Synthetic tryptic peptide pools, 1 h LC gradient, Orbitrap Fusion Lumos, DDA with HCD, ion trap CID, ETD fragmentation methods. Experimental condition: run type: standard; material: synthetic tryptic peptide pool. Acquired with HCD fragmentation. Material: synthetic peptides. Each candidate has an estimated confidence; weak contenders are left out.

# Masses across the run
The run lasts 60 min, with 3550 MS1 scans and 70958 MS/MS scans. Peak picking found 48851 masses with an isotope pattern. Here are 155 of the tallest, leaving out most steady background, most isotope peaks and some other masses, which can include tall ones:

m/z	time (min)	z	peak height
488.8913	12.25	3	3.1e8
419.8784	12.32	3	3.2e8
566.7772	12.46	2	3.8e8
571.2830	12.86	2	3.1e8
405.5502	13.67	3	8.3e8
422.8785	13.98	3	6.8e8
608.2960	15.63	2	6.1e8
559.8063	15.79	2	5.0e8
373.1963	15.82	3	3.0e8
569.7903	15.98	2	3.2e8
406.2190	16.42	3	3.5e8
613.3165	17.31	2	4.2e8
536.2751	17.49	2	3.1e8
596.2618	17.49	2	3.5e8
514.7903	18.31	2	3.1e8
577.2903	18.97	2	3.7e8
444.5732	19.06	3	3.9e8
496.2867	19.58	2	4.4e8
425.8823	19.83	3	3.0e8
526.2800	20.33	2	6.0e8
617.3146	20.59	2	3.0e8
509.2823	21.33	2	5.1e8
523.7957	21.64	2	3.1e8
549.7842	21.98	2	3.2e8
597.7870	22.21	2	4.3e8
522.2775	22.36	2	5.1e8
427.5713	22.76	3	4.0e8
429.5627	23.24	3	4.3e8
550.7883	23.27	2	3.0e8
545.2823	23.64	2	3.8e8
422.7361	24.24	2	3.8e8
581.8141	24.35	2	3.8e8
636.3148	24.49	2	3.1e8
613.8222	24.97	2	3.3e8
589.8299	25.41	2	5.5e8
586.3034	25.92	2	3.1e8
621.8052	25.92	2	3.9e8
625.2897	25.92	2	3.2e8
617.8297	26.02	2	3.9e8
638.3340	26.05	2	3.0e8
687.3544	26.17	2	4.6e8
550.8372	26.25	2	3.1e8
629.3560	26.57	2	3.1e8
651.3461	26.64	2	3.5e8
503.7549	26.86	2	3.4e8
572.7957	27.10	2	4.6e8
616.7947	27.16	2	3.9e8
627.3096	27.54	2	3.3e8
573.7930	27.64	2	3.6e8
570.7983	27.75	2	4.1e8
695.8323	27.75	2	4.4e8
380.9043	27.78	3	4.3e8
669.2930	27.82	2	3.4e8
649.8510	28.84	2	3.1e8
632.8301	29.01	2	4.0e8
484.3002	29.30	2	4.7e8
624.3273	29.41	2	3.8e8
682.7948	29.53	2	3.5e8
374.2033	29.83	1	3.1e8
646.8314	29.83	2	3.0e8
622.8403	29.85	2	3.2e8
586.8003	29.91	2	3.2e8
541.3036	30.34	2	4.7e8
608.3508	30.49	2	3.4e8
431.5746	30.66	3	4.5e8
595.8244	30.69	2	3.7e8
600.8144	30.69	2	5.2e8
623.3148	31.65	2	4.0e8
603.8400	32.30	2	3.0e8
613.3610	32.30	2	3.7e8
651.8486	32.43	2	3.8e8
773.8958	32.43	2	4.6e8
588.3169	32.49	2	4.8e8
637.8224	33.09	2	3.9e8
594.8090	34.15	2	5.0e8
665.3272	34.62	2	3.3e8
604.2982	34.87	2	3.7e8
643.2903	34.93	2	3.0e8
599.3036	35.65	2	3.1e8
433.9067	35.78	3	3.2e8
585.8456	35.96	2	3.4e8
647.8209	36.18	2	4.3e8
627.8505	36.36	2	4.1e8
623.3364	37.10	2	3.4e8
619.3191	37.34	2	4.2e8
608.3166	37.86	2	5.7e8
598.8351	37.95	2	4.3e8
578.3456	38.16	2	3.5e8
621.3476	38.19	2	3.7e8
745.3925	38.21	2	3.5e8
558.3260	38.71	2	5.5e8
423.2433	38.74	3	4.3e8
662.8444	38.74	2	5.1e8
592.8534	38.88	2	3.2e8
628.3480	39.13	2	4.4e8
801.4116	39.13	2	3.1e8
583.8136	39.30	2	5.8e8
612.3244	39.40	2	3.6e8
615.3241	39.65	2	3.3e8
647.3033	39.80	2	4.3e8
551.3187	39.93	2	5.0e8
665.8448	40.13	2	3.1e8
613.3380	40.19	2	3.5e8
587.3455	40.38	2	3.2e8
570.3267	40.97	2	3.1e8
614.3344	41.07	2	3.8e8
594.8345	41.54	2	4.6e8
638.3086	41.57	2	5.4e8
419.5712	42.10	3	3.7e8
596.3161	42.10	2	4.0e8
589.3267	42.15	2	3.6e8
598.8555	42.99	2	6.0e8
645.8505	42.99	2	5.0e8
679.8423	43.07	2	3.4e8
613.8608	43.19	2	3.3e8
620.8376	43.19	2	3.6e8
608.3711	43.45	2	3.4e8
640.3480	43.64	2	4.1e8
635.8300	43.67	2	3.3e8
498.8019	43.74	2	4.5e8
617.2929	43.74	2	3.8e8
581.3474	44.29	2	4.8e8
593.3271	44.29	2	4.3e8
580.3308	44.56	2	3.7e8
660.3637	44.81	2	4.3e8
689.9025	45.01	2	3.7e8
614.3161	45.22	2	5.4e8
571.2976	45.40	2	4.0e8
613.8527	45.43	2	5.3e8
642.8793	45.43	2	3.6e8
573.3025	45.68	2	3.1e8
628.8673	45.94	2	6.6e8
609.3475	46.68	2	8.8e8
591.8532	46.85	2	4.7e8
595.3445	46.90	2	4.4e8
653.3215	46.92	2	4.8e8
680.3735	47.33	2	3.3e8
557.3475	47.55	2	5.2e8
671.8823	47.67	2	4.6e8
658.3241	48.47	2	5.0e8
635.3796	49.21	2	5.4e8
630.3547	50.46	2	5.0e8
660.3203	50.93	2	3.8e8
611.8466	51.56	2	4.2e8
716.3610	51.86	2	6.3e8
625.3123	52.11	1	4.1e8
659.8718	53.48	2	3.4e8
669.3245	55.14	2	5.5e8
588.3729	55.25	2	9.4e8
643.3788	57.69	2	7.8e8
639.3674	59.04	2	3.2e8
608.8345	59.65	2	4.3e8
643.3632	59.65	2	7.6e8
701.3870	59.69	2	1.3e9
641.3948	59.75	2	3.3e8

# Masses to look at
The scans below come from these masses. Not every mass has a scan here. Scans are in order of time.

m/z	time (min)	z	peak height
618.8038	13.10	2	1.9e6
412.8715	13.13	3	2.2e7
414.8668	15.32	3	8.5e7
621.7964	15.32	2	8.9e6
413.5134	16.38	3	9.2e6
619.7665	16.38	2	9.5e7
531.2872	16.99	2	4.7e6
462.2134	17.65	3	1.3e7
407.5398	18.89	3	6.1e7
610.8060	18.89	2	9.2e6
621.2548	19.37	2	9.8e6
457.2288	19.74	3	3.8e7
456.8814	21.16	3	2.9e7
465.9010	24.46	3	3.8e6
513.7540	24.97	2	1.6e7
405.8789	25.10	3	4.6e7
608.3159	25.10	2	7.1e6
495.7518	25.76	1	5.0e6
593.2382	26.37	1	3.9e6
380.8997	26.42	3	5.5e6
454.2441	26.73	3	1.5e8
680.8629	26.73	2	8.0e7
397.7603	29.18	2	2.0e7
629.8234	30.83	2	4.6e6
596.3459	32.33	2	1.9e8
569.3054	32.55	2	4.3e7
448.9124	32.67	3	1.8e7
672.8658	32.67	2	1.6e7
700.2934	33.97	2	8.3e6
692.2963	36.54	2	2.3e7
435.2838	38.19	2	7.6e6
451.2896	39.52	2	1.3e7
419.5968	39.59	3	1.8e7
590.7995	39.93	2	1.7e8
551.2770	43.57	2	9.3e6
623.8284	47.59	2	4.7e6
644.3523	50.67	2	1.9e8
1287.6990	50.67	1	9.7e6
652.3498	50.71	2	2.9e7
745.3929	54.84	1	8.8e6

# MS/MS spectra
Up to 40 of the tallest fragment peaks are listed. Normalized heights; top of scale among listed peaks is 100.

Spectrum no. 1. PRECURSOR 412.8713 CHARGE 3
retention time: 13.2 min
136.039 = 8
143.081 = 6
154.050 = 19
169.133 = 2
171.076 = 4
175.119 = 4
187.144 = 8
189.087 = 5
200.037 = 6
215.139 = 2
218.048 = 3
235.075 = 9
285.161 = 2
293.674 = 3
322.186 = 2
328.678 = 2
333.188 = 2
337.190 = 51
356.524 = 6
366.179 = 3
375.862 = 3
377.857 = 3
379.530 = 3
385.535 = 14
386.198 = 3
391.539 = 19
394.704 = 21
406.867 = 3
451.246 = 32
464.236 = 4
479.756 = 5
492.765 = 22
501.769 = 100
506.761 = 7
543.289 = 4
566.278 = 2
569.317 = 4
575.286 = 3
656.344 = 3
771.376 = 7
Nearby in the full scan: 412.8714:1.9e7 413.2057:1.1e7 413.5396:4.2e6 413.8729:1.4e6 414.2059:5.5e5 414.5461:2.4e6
Interpreted peaks: 171.076 b2-CH4SO, 175.119 y1, 187.144 internal TL-CO, 215.139 internal TL, 235.075 b2, 285.161 y5-NH3++, 293.674 y5++, 328.678 y6-NH3++, 333.188 y3, 337.190 y6++, 391.539 precursor-CH4SO+++, 394.704 y7++, 406.867 precursor-H2O+++, 451.246 y8++, 492.765 y9-H2O++, 501.769 y9++, 543.289 y10-CH4SO++, 566.278 y10-H2O++, 569.317 y5-NH3, 575.286 y10++, 656.344 y6-NH3, 771.376 y7-NH3
Candidate sequences:
1. SM(ox)TLDSPRASR: near certain, 99%

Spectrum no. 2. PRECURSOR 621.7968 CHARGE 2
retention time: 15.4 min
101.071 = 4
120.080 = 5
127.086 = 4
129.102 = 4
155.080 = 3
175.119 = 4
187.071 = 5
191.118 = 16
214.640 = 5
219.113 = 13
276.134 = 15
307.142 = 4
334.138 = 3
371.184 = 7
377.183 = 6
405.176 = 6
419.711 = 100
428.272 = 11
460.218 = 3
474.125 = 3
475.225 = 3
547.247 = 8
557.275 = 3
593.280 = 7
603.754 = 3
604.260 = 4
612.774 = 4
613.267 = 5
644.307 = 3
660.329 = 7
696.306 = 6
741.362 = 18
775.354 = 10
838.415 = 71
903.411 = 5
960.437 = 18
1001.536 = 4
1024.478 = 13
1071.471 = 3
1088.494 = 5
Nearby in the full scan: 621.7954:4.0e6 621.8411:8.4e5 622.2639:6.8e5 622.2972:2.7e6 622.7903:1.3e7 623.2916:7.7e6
Interpreted peaks: 120.080 imm F, 175.119 y1, 187.071 internal GE, 191.118 a2, 219.113 b2, 276.134 b3, 334.138 internal FGE, 371.184 y7++, 377.183 a4, 405.176 b4, 419.711 y8++, 557.275 y5, 644.307 y6, 741.362 y7, 838.415 y8, 1024.478 y10
Candidate sequences:
1. AFGEPPSGHSTR: near certain, 99%

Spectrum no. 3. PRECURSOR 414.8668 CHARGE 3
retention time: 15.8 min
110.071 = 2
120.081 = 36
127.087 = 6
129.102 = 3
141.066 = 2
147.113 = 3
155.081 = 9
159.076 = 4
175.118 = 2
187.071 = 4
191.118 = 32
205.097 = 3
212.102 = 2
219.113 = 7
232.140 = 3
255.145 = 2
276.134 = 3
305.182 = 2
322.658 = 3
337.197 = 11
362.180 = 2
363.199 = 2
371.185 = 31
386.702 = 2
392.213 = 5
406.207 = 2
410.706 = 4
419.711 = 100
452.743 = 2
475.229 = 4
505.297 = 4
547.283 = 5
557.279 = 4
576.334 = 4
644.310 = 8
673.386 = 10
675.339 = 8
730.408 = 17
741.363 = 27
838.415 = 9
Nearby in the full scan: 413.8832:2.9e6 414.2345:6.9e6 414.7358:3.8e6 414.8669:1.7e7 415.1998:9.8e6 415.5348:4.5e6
The same neutral mass as scan 2, in a different charge state and at about the same time. Recurring here: that scan's b3, y1, y5, y6, y7, y7++, y8 and y8++.
Interpreted peaks: 110.071 imm H, 120.081 imm F, 159.076 internal GE-CO, 175.118 y1, 187.071 internal GE, 191.118 a2, 205.097 internal FG, 219.113 b2, 276.134 b3, 322.658 y6++, 362.180 y7-H2O++, 363.199 y3, 371.185 y7++, 410.706 y8-H2O++, 419.711 y8++, 557.279 y5, 644.310 y6, 741.363 y7, 838.415 y8
Candidate sequences:
1. AFGEPPSGHSTR: near certain, 99%

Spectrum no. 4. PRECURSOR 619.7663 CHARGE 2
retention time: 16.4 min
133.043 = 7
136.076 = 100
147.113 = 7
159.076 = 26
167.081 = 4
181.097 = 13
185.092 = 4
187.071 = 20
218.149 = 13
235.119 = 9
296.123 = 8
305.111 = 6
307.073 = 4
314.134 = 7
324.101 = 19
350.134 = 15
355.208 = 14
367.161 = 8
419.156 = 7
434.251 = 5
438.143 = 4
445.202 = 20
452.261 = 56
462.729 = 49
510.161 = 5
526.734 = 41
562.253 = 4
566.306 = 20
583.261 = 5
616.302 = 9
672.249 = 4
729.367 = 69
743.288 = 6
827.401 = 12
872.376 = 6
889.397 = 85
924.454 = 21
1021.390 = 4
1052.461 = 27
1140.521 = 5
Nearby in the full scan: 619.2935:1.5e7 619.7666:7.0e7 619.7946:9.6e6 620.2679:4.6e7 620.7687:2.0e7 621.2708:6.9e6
Interpreted peaks: 133.043 imm C(cam), 136.076 imm Y, 147.113 y1, 159.076 a2, 187.071 b2, 218.149 y2, 235.119 internal PH, 324.101 internal YC(cam), 350.134 b3, 355.208 y3, 434.251 y4-H2O, 438.143 internal C(cam)YN, 445.202 y7++, 452.261 y4, 510.161 b4, 526.734 y8++, 562.253 y9++, 566.306 y5, 729.367 y6, 872.376 y7-NH3, 889.397 y7, 1021.390 b8, 1052.461 y8
Candidate sequences:
1. DAYC(cam)YNPHAK: near certain, 99%

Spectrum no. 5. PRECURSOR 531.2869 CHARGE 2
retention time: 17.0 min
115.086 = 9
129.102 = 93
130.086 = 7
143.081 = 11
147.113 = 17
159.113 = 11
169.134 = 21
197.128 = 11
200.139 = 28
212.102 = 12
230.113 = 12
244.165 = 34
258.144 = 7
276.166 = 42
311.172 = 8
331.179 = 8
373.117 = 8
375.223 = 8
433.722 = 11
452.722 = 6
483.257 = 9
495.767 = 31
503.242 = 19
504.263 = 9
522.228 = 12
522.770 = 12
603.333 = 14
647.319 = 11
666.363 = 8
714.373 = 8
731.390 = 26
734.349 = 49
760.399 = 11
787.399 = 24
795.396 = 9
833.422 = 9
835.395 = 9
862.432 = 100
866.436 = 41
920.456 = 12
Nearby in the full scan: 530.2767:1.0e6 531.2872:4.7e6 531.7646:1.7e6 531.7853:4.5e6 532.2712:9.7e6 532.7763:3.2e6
Interpreted peaks: 129.102 y1-H2O, 130.086 y1-NH3, 147.113 y1, 200.139 b2, 258.144 y2-H2O, 331.179 b3, 375.223 y3, 495.767 y8++, 504.263 y4, 522.770 precursor-NH3++, 603.333 y5, 731.390 y6, 862.432 y7
Candidate sequences:
1. AKMQVEVEK: near certain, 99%

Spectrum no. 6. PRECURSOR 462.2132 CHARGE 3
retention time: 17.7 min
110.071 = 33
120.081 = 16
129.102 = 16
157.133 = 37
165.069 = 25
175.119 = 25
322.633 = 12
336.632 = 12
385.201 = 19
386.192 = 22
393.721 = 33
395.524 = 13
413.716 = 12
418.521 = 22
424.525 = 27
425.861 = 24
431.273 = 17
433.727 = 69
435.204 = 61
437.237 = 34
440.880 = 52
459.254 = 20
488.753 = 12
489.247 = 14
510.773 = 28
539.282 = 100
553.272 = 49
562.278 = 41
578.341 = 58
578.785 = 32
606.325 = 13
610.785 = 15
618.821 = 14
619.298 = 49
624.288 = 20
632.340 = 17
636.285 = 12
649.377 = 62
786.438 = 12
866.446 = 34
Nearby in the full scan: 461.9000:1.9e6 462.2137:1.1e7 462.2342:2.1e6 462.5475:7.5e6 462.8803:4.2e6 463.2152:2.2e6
Interpreted peaks: 110.071 imm H, 120.081 imm F, 175.119 y1, 393.721 y6++, 431.273 y3, 437.237 y7++, 440.880 precursor-CH4SO+++, 510.773 y8++, 539.282 y9++, 578.341 y4, 610.785 y10-NH3++, 619.298 y10++, 649.377 y5, 786.438 y6
Candidate sequences:
1. M(ox)C(cam)GFSHAFQKR: near certain, 99%

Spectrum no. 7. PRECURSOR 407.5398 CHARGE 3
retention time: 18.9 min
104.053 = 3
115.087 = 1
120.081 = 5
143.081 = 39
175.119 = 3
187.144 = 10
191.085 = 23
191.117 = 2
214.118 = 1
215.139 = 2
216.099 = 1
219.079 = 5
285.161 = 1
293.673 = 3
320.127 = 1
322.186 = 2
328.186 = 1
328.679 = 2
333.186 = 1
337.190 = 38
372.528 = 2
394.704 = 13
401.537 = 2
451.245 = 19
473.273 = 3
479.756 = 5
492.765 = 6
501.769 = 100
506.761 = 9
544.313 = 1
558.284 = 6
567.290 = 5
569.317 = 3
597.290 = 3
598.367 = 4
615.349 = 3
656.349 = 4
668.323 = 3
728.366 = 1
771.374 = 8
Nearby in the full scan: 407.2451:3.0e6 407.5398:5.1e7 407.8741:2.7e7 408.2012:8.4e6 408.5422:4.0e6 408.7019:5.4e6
Relative to scan 1, the neutral mass is about 15.99 Da lighter. Shared peaks include that scan's y1, y3, y5++, y6++, y7++, y8++ and y9++. Shifted by that mass, divided by the ion's charge: that scan's b2 to 219.079, y10++ to 567.290.
Interpreted peaks: 104.053 imm M, 175.119 y1, 187.144 internal TL-CO, 191.085 a2, 215.139 internal TL, 219.079 b2, 285.161 y5-NH3++, 293.673 y5++, 320.127 b3, 328.186 y6-H2O++, 328.679 y6-NH3++, 333.186 y3, 337.190 y6++, 394.704 y7++, 401.537 precursor-H2O+++, 451.245 y8++, 492.765 y9-H2O++, 501.769 y9++, 558.284 y10-H2O++, 567.290 y10++, 569.317 y5-NH3, 656.349 y6-NH3, 771.374 y7-NH3
Candidate sequences:
1. SMTLDSPRASR: near certain, 99%

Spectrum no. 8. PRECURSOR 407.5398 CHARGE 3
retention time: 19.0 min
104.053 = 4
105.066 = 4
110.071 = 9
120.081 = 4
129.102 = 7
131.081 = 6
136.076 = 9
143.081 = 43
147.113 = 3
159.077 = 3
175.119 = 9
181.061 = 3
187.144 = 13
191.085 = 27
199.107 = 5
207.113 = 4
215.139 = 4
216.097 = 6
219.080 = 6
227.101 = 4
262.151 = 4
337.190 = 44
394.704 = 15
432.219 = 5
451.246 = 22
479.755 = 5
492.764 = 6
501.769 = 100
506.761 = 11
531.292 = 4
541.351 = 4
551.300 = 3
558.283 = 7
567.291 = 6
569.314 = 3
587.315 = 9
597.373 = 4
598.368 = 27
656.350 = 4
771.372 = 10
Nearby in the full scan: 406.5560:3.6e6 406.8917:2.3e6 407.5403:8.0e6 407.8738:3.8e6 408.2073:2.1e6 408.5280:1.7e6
The same precursor as scan 7 and at about the same time. Shared peaks include that scan's b2, y1, y6++, y7++, y8++, y9++ and y10++.
Interpreted peaks: 104.053 imm M, 131.081 internal AS-CO, 159.077 internal AS, 175.119 y1, 187.144 internal TL-CO, 191.085 a2, 215.139 internal TL, 219.080 b2, 262.151 y2, 337.190 y6++, 394.704 y7++, 451.246 y8++, 492.764 y9-H2O++, 501.769 y9++, 558.283 y10-H2O++, 567.291 y10++, 569.314 y5-NH3, 656.350 y6-NH3, 771.372 y7-NH3
Candidate sequences:
1. SMTLDSPRASR: near certain, 99%

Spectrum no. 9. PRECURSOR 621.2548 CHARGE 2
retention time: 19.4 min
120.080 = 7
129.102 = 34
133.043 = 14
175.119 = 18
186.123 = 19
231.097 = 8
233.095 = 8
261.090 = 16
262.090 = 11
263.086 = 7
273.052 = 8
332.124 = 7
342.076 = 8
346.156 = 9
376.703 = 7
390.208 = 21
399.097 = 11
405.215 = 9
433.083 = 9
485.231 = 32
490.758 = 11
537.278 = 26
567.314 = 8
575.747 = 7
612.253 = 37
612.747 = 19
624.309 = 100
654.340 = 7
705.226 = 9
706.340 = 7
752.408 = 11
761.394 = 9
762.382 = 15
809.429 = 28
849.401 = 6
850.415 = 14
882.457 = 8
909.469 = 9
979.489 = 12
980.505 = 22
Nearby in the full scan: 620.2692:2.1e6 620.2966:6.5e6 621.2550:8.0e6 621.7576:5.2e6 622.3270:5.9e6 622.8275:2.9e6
Interpreted peaks: none
Candidate sequences: unassigned

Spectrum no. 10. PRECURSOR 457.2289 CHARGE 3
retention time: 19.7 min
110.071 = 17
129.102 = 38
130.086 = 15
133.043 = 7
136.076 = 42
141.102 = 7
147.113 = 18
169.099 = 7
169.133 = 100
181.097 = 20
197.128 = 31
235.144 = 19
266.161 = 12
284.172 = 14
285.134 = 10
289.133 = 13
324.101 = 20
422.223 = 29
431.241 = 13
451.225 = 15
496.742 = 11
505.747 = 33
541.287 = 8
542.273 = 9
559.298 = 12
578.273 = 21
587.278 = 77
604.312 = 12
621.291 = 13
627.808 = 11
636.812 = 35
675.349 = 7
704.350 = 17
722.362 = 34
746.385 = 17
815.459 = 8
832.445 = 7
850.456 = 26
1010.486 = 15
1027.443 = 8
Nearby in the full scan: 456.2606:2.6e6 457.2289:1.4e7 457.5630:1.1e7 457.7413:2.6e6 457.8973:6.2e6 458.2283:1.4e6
Interpreted peaks: 110.071 imm H, 129.102 y1-H2O, 130.086 y1-NH3, 133.043 imm C(cam), 136.076 imm Y, 147.113 y1, 169.133 a2, 197.128 b2, 266.161 y2-H2O, 284.172 y2, 285.134 internal FH, 289.133 internal C(cam)K, 324.101 internal YC(cam), 431.241 y3, 451.225 precursor-H2O+++, 505.747 y7++, 541.287 y4-H2O, 542.273 y4-NH3, 559.298 y4, 587.278 y8++, 636.812 y9++, 722.362 y5, 850.456 y6, 1010.486 y7
Candidate sequences:
1. PVYC(cam)KYQFHK: near certain, 99%

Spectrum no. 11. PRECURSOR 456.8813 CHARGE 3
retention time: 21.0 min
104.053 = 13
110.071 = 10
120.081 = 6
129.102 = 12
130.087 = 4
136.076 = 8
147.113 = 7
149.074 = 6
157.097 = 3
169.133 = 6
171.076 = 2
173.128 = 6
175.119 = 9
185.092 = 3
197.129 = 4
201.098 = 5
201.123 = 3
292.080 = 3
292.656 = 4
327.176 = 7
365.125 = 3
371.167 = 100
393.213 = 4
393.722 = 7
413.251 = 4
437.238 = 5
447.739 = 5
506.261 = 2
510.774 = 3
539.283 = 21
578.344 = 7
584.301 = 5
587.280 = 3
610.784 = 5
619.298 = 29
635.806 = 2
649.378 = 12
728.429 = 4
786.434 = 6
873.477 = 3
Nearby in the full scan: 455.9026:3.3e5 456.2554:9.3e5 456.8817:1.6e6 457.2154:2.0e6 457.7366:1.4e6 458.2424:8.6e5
Relative to scan 6, this peptide measures about 16.00 Da lighter. The peaks in common include that scan's y4, y5, y6, y6++, y7++, y8++, y9++ and y10++.
Interpreted peaks: 104.053 imm M, 110.071 imm H, 120.081 imm F, 175.119 y1, 292.080 b2, 365.125 internal C(cam)GF, 393.722 y6++, 437.238 y7++, 510.774 y8++, 539.283 y9++, 578.344 y4, 610.784 y10-NH3++, 619.298 y10++, 649.378 y5, 786.434 y6, 873.477 y7
Candidate sequences:
1. MC(cam)GFSHAFQKR: near certain, 99%

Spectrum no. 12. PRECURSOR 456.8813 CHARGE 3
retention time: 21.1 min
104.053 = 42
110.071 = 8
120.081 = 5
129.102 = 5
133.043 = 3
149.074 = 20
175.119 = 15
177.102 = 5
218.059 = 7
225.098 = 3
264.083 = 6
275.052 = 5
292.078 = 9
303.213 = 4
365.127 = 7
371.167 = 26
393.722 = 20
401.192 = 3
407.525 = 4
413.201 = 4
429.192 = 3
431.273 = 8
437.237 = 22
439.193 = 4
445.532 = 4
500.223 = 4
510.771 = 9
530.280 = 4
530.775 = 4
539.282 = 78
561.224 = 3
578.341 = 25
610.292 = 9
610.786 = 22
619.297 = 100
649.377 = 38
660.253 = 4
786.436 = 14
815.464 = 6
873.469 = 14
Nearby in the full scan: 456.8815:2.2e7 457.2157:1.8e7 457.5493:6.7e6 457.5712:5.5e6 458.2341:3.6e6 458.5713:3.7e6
The same precursor as scan 11 and at about the same time. Shared peaks include scan 11's y5, y6, y6++, y7, y7++, y8++, y9++ and y10++.
Interpreted peaks: 104.053 imm M, 110.071 imm H, 120.081 imm F, 133.043 imm C(cam), 175.119 y1, 218.059 internal C(cam)G, 225.098 internal SH, 264.083 a2, 292.078 b2, 303.213 y2, 365.127 internal C(cam)GF, 393.722 y6++, 413.201 y10+++, 429.192 internal GFSH, 431.273 y3, 437.237 y7++, 510.771 y8++, 530.280 y9-H2O++, 530.775 y9-NH3++, 539.282 y9++, 578.341 y4, 610.292 y10-H2O++, 610.786 y10-NH3++, 619.297 y10++, 649.377 y5, 786.436 y6, 873.469 y7
Candidate sequences:
1. MC(cam)GFSHAFQKR: near certain, 99%

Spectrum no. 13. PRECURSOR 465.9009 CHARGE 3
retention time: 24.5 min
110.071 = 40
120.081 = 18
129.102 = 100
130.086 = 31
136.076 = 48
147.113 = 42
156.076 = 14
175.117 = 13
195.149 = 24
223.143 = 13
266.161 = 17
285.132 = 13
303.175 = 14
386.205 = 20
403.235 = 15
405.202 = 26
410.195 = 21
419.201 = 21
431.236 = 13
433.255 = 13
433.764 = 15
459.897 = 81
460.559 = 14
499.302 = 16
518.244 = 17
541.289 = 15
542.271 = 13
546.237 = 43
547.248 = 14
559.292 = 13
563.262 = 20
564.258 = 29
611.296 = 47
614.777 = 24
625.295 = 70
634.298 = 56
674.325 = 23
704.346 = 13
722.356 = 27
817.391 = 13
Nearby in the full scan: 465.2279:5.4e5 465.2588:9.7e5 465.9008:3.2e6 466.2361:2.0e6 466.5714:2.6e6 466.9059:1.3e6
Relative to scan 10, this peptide measures about 26.02 Da heavier. The peaks in common include scan 10's y1, y3, y4 and y5. Shifted by that mass: that scan's b2 to 223.143.
Interpreted peaks: 110.071 imm H, 120.081 imm F, 129.102 y1-H2O, 130.086 y1-NH3, 136.076 imm Y, 147.113 y1, 195.149 a2, 223.143 b2, 266.161 y2-H2O, 285.132 internal FH, 386.205 b3, 410.195 b6-H2O++, 419.201 b6++, 431.236 y3, 459.897 precursor-H2O+++, 518.244 a4, 541.289 y4-H2O, 542.271 y4-NH3, 546.237 b4, 547.248 b4 13C, 559.292 y4, 625.295 b9++, 674.325 b5, 722.356 y5
Candidate sequences:
1. (+26)-PVYC(cam)KYQFHK: very likely, 90%

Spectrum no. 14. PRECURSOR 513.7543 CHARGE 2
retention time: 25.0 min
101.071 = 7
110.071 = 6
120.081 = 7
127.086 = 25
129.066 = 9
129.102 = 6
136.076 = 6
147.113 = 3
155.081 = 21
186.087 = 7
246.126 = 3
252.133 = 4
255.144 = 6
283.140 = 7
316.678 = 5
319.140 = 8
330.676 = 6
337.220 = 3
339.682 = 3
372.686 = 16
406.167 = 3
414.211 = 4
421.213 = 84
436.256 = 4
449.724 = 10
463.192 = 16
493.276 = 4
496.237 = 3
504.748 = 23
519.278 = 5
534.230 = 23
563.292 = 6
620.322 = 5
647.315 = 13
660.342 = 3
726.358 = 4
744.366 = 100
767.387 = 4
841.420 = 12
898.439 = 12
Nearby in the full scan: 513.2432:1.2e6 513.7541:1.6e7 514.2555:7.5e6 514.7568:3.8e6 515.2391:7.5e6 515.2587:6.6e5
Interpreted peaks: 101.071 a2, 110.071 imm H, 127.086 internal GP-CO, 129.066 b2, 136.076 imm Y, 155.081 internal GP, 186.087 b3, 252.133 internal GPP, 255.144 a4, 283.140 b4, 319.140 y2, 372.686 y7++, 406.167 y3, 414.211 b10-H2O++, 421.213 y8++, 436.256 internal PPLAG, 449.724 y9++, 463.192 y4, 493.276 b6, 504.748 precursor-H2O++, 534.230 y5, 563.292 internal PLAGSH, 647.315 y6, 726.358 y7-H2O, 744.366 y7, 841.420 y8, 898.439 y9
Candidate sequences:
1. GAGPPLAGSHY: near certain, 99%

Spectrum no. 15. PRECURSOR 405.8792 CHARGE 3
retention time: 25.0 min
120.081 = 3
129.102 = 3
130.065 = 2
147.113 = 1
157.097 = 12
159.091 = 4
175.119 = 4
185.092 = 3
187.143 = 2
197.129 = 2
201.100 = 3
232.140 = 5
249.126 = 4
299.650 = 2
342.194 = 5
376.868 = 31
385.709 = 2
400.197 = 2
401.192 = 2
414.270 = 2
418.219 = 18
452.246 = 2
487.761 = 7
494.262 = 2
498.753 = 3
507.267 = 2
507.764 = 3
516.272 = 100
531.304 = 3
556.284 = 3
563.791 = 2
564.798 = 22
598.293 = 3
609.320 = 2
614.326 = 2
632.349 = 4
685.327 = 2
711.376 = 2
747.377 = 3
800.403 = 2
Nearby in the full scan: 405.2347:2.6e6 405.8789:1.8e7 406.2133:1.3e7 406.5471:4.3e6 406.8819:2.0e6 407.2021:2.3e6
Interpreted peaks: 157.097 a2, 159.091 imm W, 175.119 y1, 185.092 b2, 201.100 y3-NH3++, 232.140 y2, 376.868 y10+++, 400.197 internal GARD, 401.192 y3-NH3, 418.219 y3, 452.246 y7++, 487.761 y8++, 507.267 y9-H2O++, 516.272 y9++, 531.304 y4, 556.284 y10-NH3++, 564.798 y10++, 598.293 internal PGARDT, 632.349 y5, 685.327 b7, 747.377 y6
Candidate sequences:
1. SPGARDTLWGR: near certain, 99%

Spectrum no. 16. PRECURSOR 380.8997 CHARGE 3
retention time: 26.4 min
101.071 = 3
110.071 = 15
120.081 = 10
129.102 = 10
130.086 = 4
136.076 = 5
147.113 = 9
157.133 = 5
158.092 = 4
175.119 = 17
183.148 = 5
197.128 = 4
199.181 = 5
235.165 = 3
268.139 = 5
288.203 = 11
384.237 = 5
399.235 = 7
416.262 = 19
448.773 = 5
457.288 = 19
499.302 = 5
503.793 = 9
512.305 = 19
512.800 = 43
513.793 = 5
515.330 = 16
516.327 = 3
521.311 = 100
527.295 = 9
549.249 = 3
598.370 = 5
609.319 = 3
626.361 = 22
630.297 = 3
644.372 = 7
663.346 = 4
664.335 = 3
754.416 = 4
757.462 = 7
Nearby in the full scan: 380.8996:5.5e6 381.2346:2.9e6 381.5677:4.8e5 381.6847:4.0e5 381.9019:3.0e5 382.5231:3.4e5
Interpreted peaks: 101.071 imm Q, 158.092 y1-NH3, 175.119 y1, 288.203 y2, 384.237 b3, 399.235 y3-NH3, 416.262 y3, 448.773 y7-NH3++, 457.288 y7++, 512.305 y8-H2O++, 512.800 y8-NH3++, 515.330 y4, 516.327 y4 13C, 521.311 y8++, 527.295 internal QRLE, 598.370 a5, 626.361 b5, 644.372 y5, 757.462 y6
Candidate sequences:
1. VQRLEVQLR: near certain, 99%

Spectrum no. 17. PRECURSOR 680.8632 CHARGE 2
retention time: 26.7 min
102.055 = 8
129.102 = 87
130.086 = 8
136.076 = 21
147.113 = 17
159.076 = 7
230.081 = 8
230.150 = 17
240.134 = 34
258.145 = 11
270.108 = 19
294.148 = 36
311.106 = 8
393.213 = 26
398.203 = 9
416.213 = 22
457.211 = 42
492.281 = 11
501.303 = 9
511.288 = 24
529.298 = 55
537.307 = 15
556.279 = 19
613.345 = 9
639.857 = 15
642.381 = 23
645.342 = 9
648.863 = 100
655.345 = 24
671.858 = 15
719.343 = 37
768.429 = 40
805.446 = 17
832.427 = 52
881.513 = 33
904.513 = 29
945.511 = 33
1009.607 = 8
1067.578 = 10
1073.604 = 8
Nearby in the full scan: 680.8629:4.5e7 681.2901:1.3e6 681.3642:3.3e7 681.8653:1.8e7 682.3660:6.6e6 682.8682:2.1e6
Interpreted peaks: 102.055 imm E, 129.102 y1-H2O, 130.086 y1-NH3, 136.076 imm Y, 147.113 y1, 159.076 b2, 230.150 y2-CH4SO, 240.134 internal EK-H2O, 258.145 internal EK, 270.108 b3-H2O, 294.148 y2, 311.106 internal YM(ox), 393.213 y3-CH4SO, 398.203 b4-H2O, 416.213 b4, 457.211 y3, 492.281 y4-CH4SO, 501.303 a5, 511.288 b5-H2O, 529.298 b5, 537.307 y8++, 556.279 y4, 613.345 y10-CH4SO++, 642.381 b6, 645.342 y10++, 648.863 precursor-CH4SO++, 655.345 y5-CH4SO, 671.858 precursor-H2O++, 719.343 y5, 768.429 y6-CH4SO, 805.446 b7, 832.427 y6, 881.513 y7-CH4SO, 904.513 b8, 945.511 y7, 1009.607 y8-CH4SO, 1067.578 b9, 1073.604 y8
Candidate sequences:
1. ASEKIIYVYM(ox)K: near certain, 99%

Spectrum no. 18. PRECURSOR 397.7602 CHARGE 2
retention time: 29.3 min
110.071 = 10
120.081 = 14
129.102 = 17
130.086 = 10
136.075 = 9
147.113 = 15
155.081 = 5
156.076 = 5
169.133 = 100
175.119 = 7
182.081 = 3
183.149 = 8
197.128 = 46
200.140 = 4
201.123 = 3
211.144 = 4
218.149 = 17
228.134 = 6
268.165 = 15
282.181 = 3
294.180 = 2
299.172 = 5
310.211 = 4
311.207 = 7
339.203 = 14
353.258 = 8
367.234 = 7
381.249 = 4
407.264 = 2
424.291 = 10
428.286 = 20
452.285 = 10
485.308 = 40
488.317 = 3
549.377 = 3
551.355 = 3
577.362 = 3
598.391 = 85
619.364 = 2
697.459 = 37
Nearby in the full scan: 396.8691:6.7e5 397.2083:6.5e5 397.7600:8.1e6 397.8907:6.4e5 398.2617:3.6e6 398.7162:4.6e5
Interpreted peaks: none
Candidate sequences: no confident match

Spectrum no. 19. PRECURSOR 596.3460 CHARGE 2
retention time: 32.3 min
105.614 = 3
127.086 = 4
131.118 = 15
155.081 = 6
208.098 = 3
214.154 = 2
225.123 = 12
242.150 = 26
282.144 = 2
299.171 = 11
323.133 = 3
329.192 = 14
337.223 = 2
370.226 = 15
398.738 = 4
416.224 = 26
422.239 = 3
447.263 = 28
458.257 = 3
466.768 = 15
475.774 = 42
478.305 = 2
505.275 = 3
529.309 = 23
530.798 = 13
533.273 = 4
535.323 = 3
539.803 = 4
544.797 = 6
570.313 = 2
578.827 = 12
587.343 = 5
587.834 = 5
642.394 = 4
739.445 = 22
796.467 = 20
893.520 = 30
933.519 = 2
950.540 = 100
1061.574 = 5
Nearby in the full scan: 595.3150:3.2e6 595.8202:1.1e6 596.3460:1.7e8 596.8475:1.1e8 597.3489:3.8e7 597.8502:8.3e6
Interpreted peaks: 127.086 internal GP-CO, 155.081 internal GP, 214.154 a2, 225.123 b2-NH3, 242.150 b2, 282.144 b3-NH3, 299.171 b3, 329.192 y3, 370.226 y7++, 398.738 y8++, 416.224 y4, 447.263 y9++, 466.768 y10-H2O++, 475.774 y10++, 478.305 internal PGPIL, 529.309 y5, 530.798 y11-H2O++, 533.273 b6-NH3, 539.803 y11++, 587.343 precursor-H2O++, 587.834 precursor-NH3++, 642.394 y6, 739.445 y7, 796.467 y8, 893.520 y9, 933.519 y10-NH3, 950.540 y10, 1061.574 y11-NH3
Candidate sequences:
1. LQGPGPILSPGR: near certain, 99%

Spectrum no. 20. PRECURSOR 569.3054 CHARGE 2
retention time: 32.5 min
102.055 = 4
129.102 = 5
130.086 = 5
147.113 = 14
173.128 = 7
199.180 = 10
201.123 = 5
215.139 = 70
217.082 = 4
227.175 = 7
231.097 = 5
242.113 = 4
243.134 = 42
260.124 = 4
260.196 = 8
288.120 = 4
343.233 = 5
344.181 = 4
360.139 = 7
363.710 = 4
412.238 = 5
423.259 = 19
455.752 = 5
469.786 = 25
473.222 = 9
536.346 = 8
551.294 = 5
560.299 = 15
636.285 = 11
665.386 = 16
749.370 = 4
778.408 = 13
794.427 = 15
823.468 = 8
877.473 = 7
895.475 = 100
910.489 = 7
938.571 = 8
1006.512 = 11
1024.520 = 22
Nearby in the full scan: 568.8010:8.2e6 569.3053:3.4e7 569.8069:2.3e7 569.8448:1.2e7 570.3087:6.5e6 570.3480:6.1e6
Interpreted peaks: 102.055 imm E, 129.102 y1-H2O, 130.086 y1-NH3, 147.113 y1, 215.139 a2, 231.097 internal ET, 243.134 b2, 260.196 y2, 344.181 b3, 360.139 internal ETE, 423.259 y3, 473.222 b4, 536.346 y4, 560.299 precursor-H2O++, 665.386 y5, 794.427 y6, 877.473 y7-H2O, 895.475 y7, 1006.512 y8-H2O, 1024.520 y8
Candidate sequences:
1. LETEEIYIK: near certain, 99%

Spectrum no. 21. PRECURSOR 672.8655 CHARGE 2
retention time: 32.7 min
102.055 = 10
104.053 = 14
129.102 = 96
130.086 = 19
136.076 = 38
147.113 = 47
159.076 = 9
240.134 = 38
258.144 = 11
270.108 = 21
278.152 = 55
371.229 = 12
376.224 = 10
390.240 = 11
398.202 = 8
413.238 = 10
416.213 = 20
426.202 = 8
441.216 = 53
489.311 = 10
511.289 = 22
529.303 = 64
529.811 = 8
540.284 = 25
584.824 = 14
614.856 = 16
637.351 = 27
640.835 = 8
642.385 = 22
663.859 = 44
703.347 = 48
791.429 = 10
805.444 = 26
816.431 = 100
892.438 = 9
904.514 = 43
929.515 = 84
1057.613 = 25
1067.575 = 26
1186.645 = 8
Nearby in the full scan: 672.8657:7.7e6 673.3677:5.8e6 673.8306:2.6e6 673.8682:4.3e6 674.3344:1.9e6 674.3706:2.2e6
Against scan 17, the neutral mass is about 16.00 Da lighter. The peaks in common include that scan's b2, b4, b5, b6, b7, b8, b9 and y1. Moved by the same mass: that scan's y2 to 278.152, y3 to 441.216, y4 to 540.284, y5 to 703.347, y6 to 816.431.
Interpreted peaks: 102.055 imm E, 104.053 imm M, 129.102 y1-H2O, 130.086 y1-NH3, 136.076 imm Y, 147.113 y1, 159.076 b2, 240.134 internal EK-H2O, 258.144 internal EK, 270.108 b3-H2O, 278.152 y2, 371.229 internal EKI, 376.224 internal IYV, 390.240 internal IIY, 398.202 b4-H2O, 416.213 b4, 426.202 internal YVY, 441.216 y3, 489.311 internal IIYV, 511.289 b5-H2O, 529.303 b5, 540.284 y4, 584.824 y9-H2O++, 637.351 y10++, 642.385 b6, 663.859 precursor-H2O++, 703.347 y5, 805.444 b7, 816.431 y6, 904.514 b8, 929.515 y7, 1057.613 y8, 1067.575 b9, 1186.645 y9
Candidate sequences:
1. ASEKIIYVYMK: near certain, 99%

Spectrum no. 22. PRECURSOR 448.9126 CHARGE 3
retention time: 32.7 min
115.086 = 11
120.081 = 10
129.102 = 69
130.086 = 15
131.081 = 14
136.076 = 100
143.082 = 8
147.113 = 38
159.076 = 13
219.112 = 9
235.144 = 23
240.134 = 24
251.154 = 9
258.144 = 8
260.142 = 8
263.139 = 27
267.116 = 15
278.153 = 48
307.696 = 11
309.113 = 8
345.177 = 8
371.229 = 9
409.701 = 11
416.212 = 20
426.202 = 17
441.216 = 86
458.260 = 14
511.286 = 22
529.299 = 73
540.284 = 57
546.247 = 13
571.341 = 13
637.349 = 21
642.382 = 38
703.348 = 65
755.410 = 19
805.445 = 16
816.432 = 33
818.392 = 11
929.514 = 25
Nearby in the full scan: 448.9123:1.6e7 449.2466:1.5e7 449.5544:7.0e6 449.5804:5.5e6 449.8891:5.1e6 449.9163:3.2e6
The same neutral mass as scan 21, in a different charge state and at about the same time. The peaks in common include scan 21's y1, y2, y3, y4, y5, y6, y7 and y10++.
Interpreted peaks: 129.102 y1-H2O, 130.086 y1-NH3, 131.081 a2, 136.076 imm Y, 147.113 y1, 159.076 b2, 235.144 internal YV-CO, 240.134 internal EK-H2O, 258.144 internal EK, 260.142 y2-H2O, 263.139 internal YV, 278.153 y2, 345.177 internal SEK, 371.229 internal EKI, 416.212 b4, 426.202 internal YVY, 441.216 y3, 458.260 internal SEKI, 511.286 b5-H2O, 529.299 b5, 540.284 y4, 637.349 y10++, 642.382 b6, 703.348 y5, 805.445 b7, 816.432 y6, 929.514 y7
Candidate sequences:
1. ASEKIIYVYMK: near certain, 99%

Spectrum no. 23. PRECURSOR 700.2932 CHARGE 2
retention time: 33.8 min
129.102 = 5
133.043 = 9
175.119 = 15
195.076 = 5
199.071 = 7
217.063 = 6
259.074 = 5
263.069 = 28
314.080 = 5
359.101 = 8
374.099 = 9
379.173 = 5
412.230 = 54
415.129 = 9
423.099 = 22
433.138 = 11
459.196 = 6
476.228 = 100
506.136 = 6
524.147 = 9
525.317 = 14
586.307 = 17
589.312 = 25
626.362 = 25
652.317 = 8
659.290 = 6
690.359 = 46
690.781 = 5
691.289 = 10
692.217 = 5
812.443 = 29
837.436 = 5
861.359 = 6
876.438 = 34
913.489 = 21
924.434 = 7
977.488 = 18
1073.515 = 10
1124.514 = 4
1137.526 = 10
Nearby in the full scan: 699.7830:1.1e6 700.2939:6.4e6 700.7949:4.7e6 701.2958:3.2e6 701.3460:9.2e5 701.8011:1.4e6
Interpreted peaks: 133.043 imm C(cam), 175.119 y1, 199.071 b2-CH4SO, 263.069 b2, 359.101 b3-CH4SO, 379.173 y3, 412.230 y4-CH4SO, 423.099 b3, 476.228 y4, 506.136 b4-H2O, 524.147 b4, 525.317 y5-CH4SO, 589.312 y5, 626.362 y6-CH4SO, 690.359 y6, 691.289 precursor-H2O++, 692.217 b5-H2O, 812.443 y7-CH4SO, 876.438 y7, 913.489 y8-CH4SO, 977.488 y8, 1073.515 y9-CH4SO, 1137.526 y9
Candidate sequences:
1. M(ox)DC(cam)TWTLPGM(ox)R: near certain, 98%

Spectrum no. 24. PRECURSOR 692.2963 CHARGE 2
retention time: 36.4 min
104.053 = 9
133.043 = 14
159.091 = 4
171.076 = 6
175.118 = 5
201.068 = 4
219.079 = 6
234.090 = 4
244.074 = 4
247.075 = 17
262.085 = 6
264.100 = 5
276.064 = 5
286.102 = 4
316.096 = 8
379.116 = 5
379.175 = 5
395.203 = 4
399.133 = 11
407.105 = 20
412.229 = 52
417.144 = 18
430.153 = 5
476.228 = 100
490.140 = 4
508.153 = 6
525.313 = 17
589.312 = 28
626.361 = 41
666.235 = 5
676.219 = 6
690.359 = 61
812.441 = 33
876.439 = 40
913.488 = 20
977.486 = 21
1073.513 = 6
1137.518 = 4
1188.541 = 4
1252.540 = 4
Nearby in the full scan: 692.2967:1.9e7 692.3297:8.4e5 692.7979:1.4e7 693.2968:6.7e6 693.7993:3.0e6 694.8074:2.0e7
Against scan 23, this peptide measures about 15.99 Da lighter. Recurring here: that scan's y1, y3, y4, y5, y6, y7, y8 and y9. Shifted by that mass: scan 23's b2 to 247.075, b3 to 407.105, b4 to 508.153.
Interpreted peaks: 104.053 imm M, 133.043 imm C(cam), 159.091 imm W, 175.118 y1, 219.079 a2, 234.090 internal C(cam)T-CO, 244.074 internal C(cam)T-H2O, 247.075 b2, 262.085 internal C(cam)T, 276.064 internal DC(cam), 379.175 y3, 407.105 b3, 412.229 y4-CH4SO, 476.228 y4, 490.140 b4-H2O, 508.153 b4, 525.313 y5-CH4SO, 589.312 y5, 626.361 y6-CH4SO, 676.219 b5-H2O, 690.359 y6, 812.441 y7-CH4SO, 876.439 y7, 913.488 y8-CH4SO, 977.486 y8, 1073.513 y9-CH4SO, 1137.518 y9, 1188.541 y10-CH4SO, 1252.540 y10
Candidate sequences:
1. MDC(cam)TWTLPGM(ox)R: near certain, 98%

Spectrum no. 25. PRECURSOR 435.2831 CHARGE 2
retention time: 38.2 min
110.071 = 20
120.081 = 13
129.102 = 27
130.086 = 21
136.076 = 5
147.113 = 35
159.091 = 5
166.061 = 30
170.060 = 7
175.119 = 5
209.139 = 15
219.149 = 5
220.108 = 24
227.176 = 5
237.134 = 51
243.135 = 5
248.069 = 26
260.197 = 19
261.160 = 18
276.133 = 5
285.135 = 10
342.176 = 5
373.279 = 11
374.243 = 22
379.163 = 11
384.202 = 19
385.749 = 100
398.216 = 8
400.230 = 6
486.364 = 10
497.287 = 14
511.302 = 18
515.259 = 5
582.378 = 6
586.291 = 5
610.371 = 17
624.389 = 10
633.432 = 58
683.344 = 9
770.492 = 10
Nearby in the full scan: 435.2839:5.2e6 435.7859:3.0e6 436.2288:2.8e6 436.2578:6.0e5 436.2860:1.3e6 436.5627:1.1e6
Interpreted peaks: 110.071 imm H, 120.081 imm F, 129.102 y1-H2O, 130.086 y1-NH3, 147.113 y1, 209.139 a2, 227.176 internal LL, 237.134 b2, 260.197 y2, 261.160 internal FL, 285.135 internal HF, 373.279 y3, 374.243 internal FLL, 384.202 b3, 385.749 y6++, 398.216 internal HFL, 486.364 y4, 497.287 b4, 511.302 internal HFLL, 582.378 a5, 610.371 b5, 633.432 y5, 770.492 y6
Candidate sequences:
1. VHFLLLK: near certain, 99%

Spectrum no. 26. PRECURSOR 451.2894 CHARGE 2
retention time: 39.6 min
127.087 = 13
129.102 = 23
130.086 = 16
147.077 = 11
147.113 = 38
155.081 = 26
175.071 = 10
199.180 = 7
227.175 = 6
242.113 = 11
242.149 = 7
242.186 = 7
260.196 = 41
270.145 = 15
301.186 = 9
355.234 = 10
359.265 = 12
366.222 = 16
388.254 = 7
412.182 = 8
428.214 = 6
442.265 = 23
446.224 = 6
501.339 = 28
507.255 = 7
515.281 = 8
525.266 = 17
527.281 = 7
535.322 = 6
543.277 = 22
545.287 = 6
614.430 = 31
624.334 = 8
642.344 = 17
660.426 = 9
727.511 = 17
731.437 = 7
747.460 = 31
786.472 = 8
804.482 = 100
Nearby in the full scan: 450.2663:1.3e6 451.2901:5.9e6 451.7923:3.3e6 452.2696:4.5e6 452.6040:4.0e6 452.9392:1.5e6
Interpreted peaks: 129.102 y1-H2O, 130.086 y1-NH3, 147.077 a2, 147.113 y1, 175.071 b2, 242.186 y2-H2O, 260.196 y2, 270.145 b3-H2O, 355.234 internal LIQ, 388.254 y3, 501.339 y4, 614.430 y5, 727.511 y6
Candidate sequences:
1. SSLLIQLK: near certain, 98%

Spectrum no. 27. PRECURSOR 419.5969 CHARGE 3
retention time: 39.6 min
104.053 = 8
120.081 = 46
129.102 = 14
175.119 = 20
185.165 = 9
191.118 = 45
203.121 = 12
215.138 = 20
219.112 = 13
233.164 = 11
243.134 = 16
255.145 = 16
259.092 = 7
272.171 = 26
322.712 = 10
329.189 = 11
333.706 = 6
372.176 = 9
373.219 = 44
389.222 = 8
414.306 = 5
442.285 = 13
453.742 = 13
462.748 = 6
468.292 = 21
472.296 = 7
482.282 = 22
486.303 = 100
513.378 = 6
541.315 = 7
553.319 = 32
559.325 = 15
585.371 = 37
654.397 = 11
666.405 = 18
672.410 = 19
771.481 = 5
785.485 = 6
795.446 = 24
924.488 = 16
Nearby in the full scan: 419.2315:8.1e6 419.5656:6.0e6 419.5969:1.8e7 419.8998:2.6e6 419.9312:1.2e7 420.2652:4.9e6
Interpreted peaks: 104.053 imm M, 175.119 y1, 203.121 a2, 215.138 internal LT, 255.145 y2-NH3, 272.171 y2, 373.219 y3, 468.292 y4-H2O, 472.296 b4, 486.303 y4, 541.315 b5-H2O, 559.325 b5, 585.371 y5, 654.397 b6-H2O, 672.410 b6, 771.481 b7, 785.485 y7
Candidate sequences:
1. MVKLSIVLTPR: near certain, 99%

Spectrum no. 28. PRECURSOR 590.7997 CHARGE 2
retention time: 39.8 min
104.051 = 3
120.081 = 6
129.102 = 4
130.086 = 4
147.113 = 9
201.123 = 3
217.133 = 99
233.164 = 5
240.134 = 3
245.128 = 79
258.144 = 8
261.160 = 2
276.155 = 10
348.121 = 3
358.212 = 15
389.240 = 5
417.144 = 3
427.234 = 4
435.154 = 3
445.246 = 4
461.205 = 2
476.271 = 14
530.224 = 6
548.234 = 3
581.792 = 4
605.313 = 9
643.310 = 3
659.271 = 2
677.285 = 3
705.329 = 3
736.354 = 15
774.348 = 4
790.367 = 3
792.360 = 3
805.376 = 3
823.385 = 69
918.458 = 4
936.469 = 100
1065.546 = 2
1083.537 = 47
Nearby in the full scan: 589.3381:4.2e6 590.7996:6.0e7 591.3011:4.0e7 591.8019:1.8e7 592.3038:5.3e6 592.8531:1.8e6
Interpreted peaks: 104.051 imm M, 120.081 imm F, 129.102 y1-H2O, 130.086 y1-NH3, 147.113 y1, 201.123 internal LS, 217.133 a2, 233.164 internal FL-CO, 245.128 b2, 258.144 y2-H2O, 261.160 internal FL, 276.155 y2, 348.121 internal SME, 358.212 b3, 389.240 y3, 427.234 b4-H2O, 435.154 internal SMES, 445.246 b4, 461.205 internal LSME, 476.271 y4, 581.792 precursor-H2O++, 605.313 y5, 705.329 b6, 736.354 y6, 774.348 b7-H2O, 792.360 b7, 805.376 y7-H2O, 823.385 y7, 918.458 y8-H2O, 936.469 y8, 1083.537 y9
Candidate sequences:
1. PFLSMESIEK: near certain, 99%

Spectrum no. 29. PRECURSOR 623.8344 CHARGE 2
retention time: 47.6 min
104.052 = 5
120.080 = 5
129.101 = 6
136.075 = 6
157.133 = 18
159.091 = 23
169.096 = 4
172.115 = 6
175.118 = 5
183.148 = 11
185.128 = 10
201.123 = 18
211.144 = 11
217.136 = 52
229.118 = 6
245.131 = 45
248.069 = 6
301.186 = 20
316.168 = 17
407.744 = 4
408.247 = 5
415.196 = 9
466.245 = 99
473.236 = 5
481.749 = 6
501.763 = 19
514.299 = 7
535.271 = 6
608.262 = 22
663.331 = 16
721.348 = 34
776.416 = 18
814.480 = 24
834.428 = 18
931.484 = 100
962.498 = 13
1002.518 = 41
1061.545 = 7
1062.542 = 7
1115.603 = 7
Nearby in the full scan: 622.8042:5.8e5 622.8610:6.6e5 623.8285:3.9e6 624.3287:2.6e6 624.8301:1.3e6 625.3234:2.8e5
Interpreted peaks: none
Candidate sequences: unknown

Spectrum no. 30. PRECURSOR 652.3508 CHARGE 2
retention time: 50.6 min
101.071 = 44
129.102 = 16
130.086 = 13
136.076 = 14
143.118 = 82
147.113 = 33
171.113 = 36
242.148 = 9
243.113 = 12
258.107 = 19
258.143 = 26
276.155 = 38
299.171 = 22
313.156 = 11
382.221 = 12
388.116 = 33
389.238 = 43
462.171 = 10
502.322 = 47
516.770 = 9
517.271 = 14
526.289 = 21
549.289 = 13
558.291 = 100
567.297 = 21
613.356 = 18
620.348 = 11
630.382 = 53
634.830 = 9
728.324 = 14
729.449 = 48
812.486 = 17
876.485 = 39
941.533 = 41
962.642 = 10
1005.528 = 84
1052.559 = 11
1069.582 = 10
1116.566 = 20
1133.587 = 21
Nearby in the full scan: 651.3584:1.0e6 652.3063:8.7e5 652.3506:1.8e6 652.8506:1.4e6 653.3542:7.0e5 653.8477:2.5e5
Interpreted peaks: 101.071 imm Q, 129.102 y1-H2O, 130.086 y1-NH3, 143.118 a2, 147.113 y1, 171.113 b2, 242.148 internal LQ, 258.107 internal QE, 258.143 y2-H2O, 276.155 y2, 299.171 b3, 389.238 y3, 502.322 y4, 558.291 y9-H2O++, 567.297 y9++, 613.356 y5-NH3, 620.348 precursor-CH4SO++, 630.382 y5, 729.449 y6, 812.486 y7-CH4SO, 876.485 y7, 941.533 y8-CH4SO, 1005.528 y8, 1069.582 y9-CH4SO, 1116.566 y9-NH3, 1133.587 y9
Candidate sequences:
1. GLQEM(ox)VQLLEK: near certain, 99%

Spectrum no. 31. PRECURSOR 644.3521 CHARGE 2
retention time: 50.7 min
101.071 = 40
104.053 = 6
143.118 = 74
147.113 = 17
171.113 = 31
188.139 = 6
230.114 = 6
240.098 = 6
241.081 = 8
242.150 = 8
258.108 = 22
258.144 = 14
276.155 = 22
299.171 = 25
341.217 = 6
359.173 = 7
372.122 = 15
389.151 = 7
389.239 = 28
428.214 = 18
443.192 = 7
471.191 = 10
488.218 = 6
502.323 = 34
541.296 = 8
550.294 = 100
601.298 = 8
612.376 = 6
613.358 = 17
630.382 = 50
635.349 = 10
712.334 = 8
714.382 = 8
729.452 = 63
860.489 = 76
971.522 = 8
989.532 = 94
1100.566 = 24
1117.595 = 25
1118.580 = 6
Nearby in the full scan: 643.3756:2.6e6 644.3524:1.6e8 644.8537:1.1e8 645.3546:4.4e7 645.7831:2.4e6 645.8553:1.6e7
Relative to scan 30, the neutral mass is about 16.00 Da lighter. The peaks in common include scan 30's b2, b3, y1, y2, y3, y4, y5 and y6. Moved by the same mass: that scan's y7 to 860.489, y8 to 989.532, y9 to 1117.595.
Interpreted peaks: 101.071 imm Q, 104.053 imm M, 143.118 a2, 147.113 y1, 171.113 b2, 230.114 internal QE-CO, 240.098 internal QE-H2O, 242.150 internal LQ, 258.108 internal QE, 258.144 y2-H2O, 276.155 y2, 299.171 b3, 341.217 internal VQL, 359.173 internal MVQ, 389.151 internal QEM, 389.239 y3, 428.214 b4, 488.218 internal QEMV, 502.323 y4, 550.294 y9-H2O++, 612.376 y5-H2O, 613.358 y5-NH3, 630.382 y5, 635.349 precursor-H2O++, 729.452 y6, 860.489 y7, 971.522 y8-H2O, 989.532 y8, 1100.566 y9-NH3, 1117.595 y9, 1118.580 y9 13C
Candidate sequences:
1. GLQEMVQLLEK: near certain, 99%

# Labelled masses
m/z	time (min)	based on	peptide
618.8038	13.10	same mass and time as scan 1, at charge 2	SM(ox)TLDSPRASR
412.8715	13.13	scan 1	SM(ox)TLDSPRASR
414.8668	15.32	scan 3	AFGEPPSGHSTR
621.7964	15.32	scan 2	AFGEPPSGHSTR
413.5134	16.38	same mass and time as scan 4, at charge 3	DAYC(cam)YNPHAK
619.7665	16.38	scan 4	DAYC(cam)YNPHAK
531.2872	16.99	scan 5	AKMQVEVEK
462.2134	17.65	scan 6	M(ox)C(cam)GFSHAFQKR
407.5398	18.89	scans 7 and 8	SMTLDSPRASR
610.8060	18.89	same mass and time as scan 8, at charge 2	SMTLDSPRASR
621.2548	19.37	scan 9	unknown
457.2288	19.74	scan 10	PVYC(cam)KYQFHK
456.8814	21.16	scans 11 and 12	MC(cam)GFSHAFQKR
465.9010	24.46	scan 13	(+26)-PVYC(cam)KYQFHK
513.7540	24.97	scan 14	GAGPPLAGSHY
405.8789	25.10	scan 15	SPGARDTLWGR
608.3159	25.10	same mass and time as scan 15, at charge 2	SPGARDTLWGR
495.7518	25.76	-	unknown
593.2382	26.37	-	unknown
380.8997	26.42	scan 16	VQRLEVQLR
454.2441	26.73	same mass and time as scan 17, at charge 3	ASEKIIYVYM(ox)K
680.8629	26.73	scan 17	ASEKIIYVYM(ox)K
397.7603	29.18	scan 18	unknown
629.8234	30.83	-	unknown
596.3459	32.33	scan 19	LQGPGPILSPGR
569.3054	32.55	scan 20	LETEEIYIK
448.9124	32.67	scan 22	ASEKIIYVYMK
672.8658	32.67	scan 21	ASEKIIYVYMK
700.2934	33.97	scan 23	M(ox)DC(cam)TWTLPGM(ox)R
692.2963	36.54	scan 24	MDC(cam)TWTLPGM(ox)R
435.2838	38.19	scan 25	VHFLLLK
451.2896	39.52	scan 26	SSLLIQLK
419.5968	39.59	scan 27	MVKLSIVLTPR
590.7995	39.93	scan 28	PFLSMESIEK
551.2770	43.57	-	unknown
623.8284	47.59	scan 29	unknown
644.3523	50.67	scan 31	GLQEMVQLLEK
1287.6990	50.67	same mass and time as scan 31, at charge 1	GLQEMVQLLEK
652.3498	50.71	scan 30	GLQEM(ox)VQLLEK
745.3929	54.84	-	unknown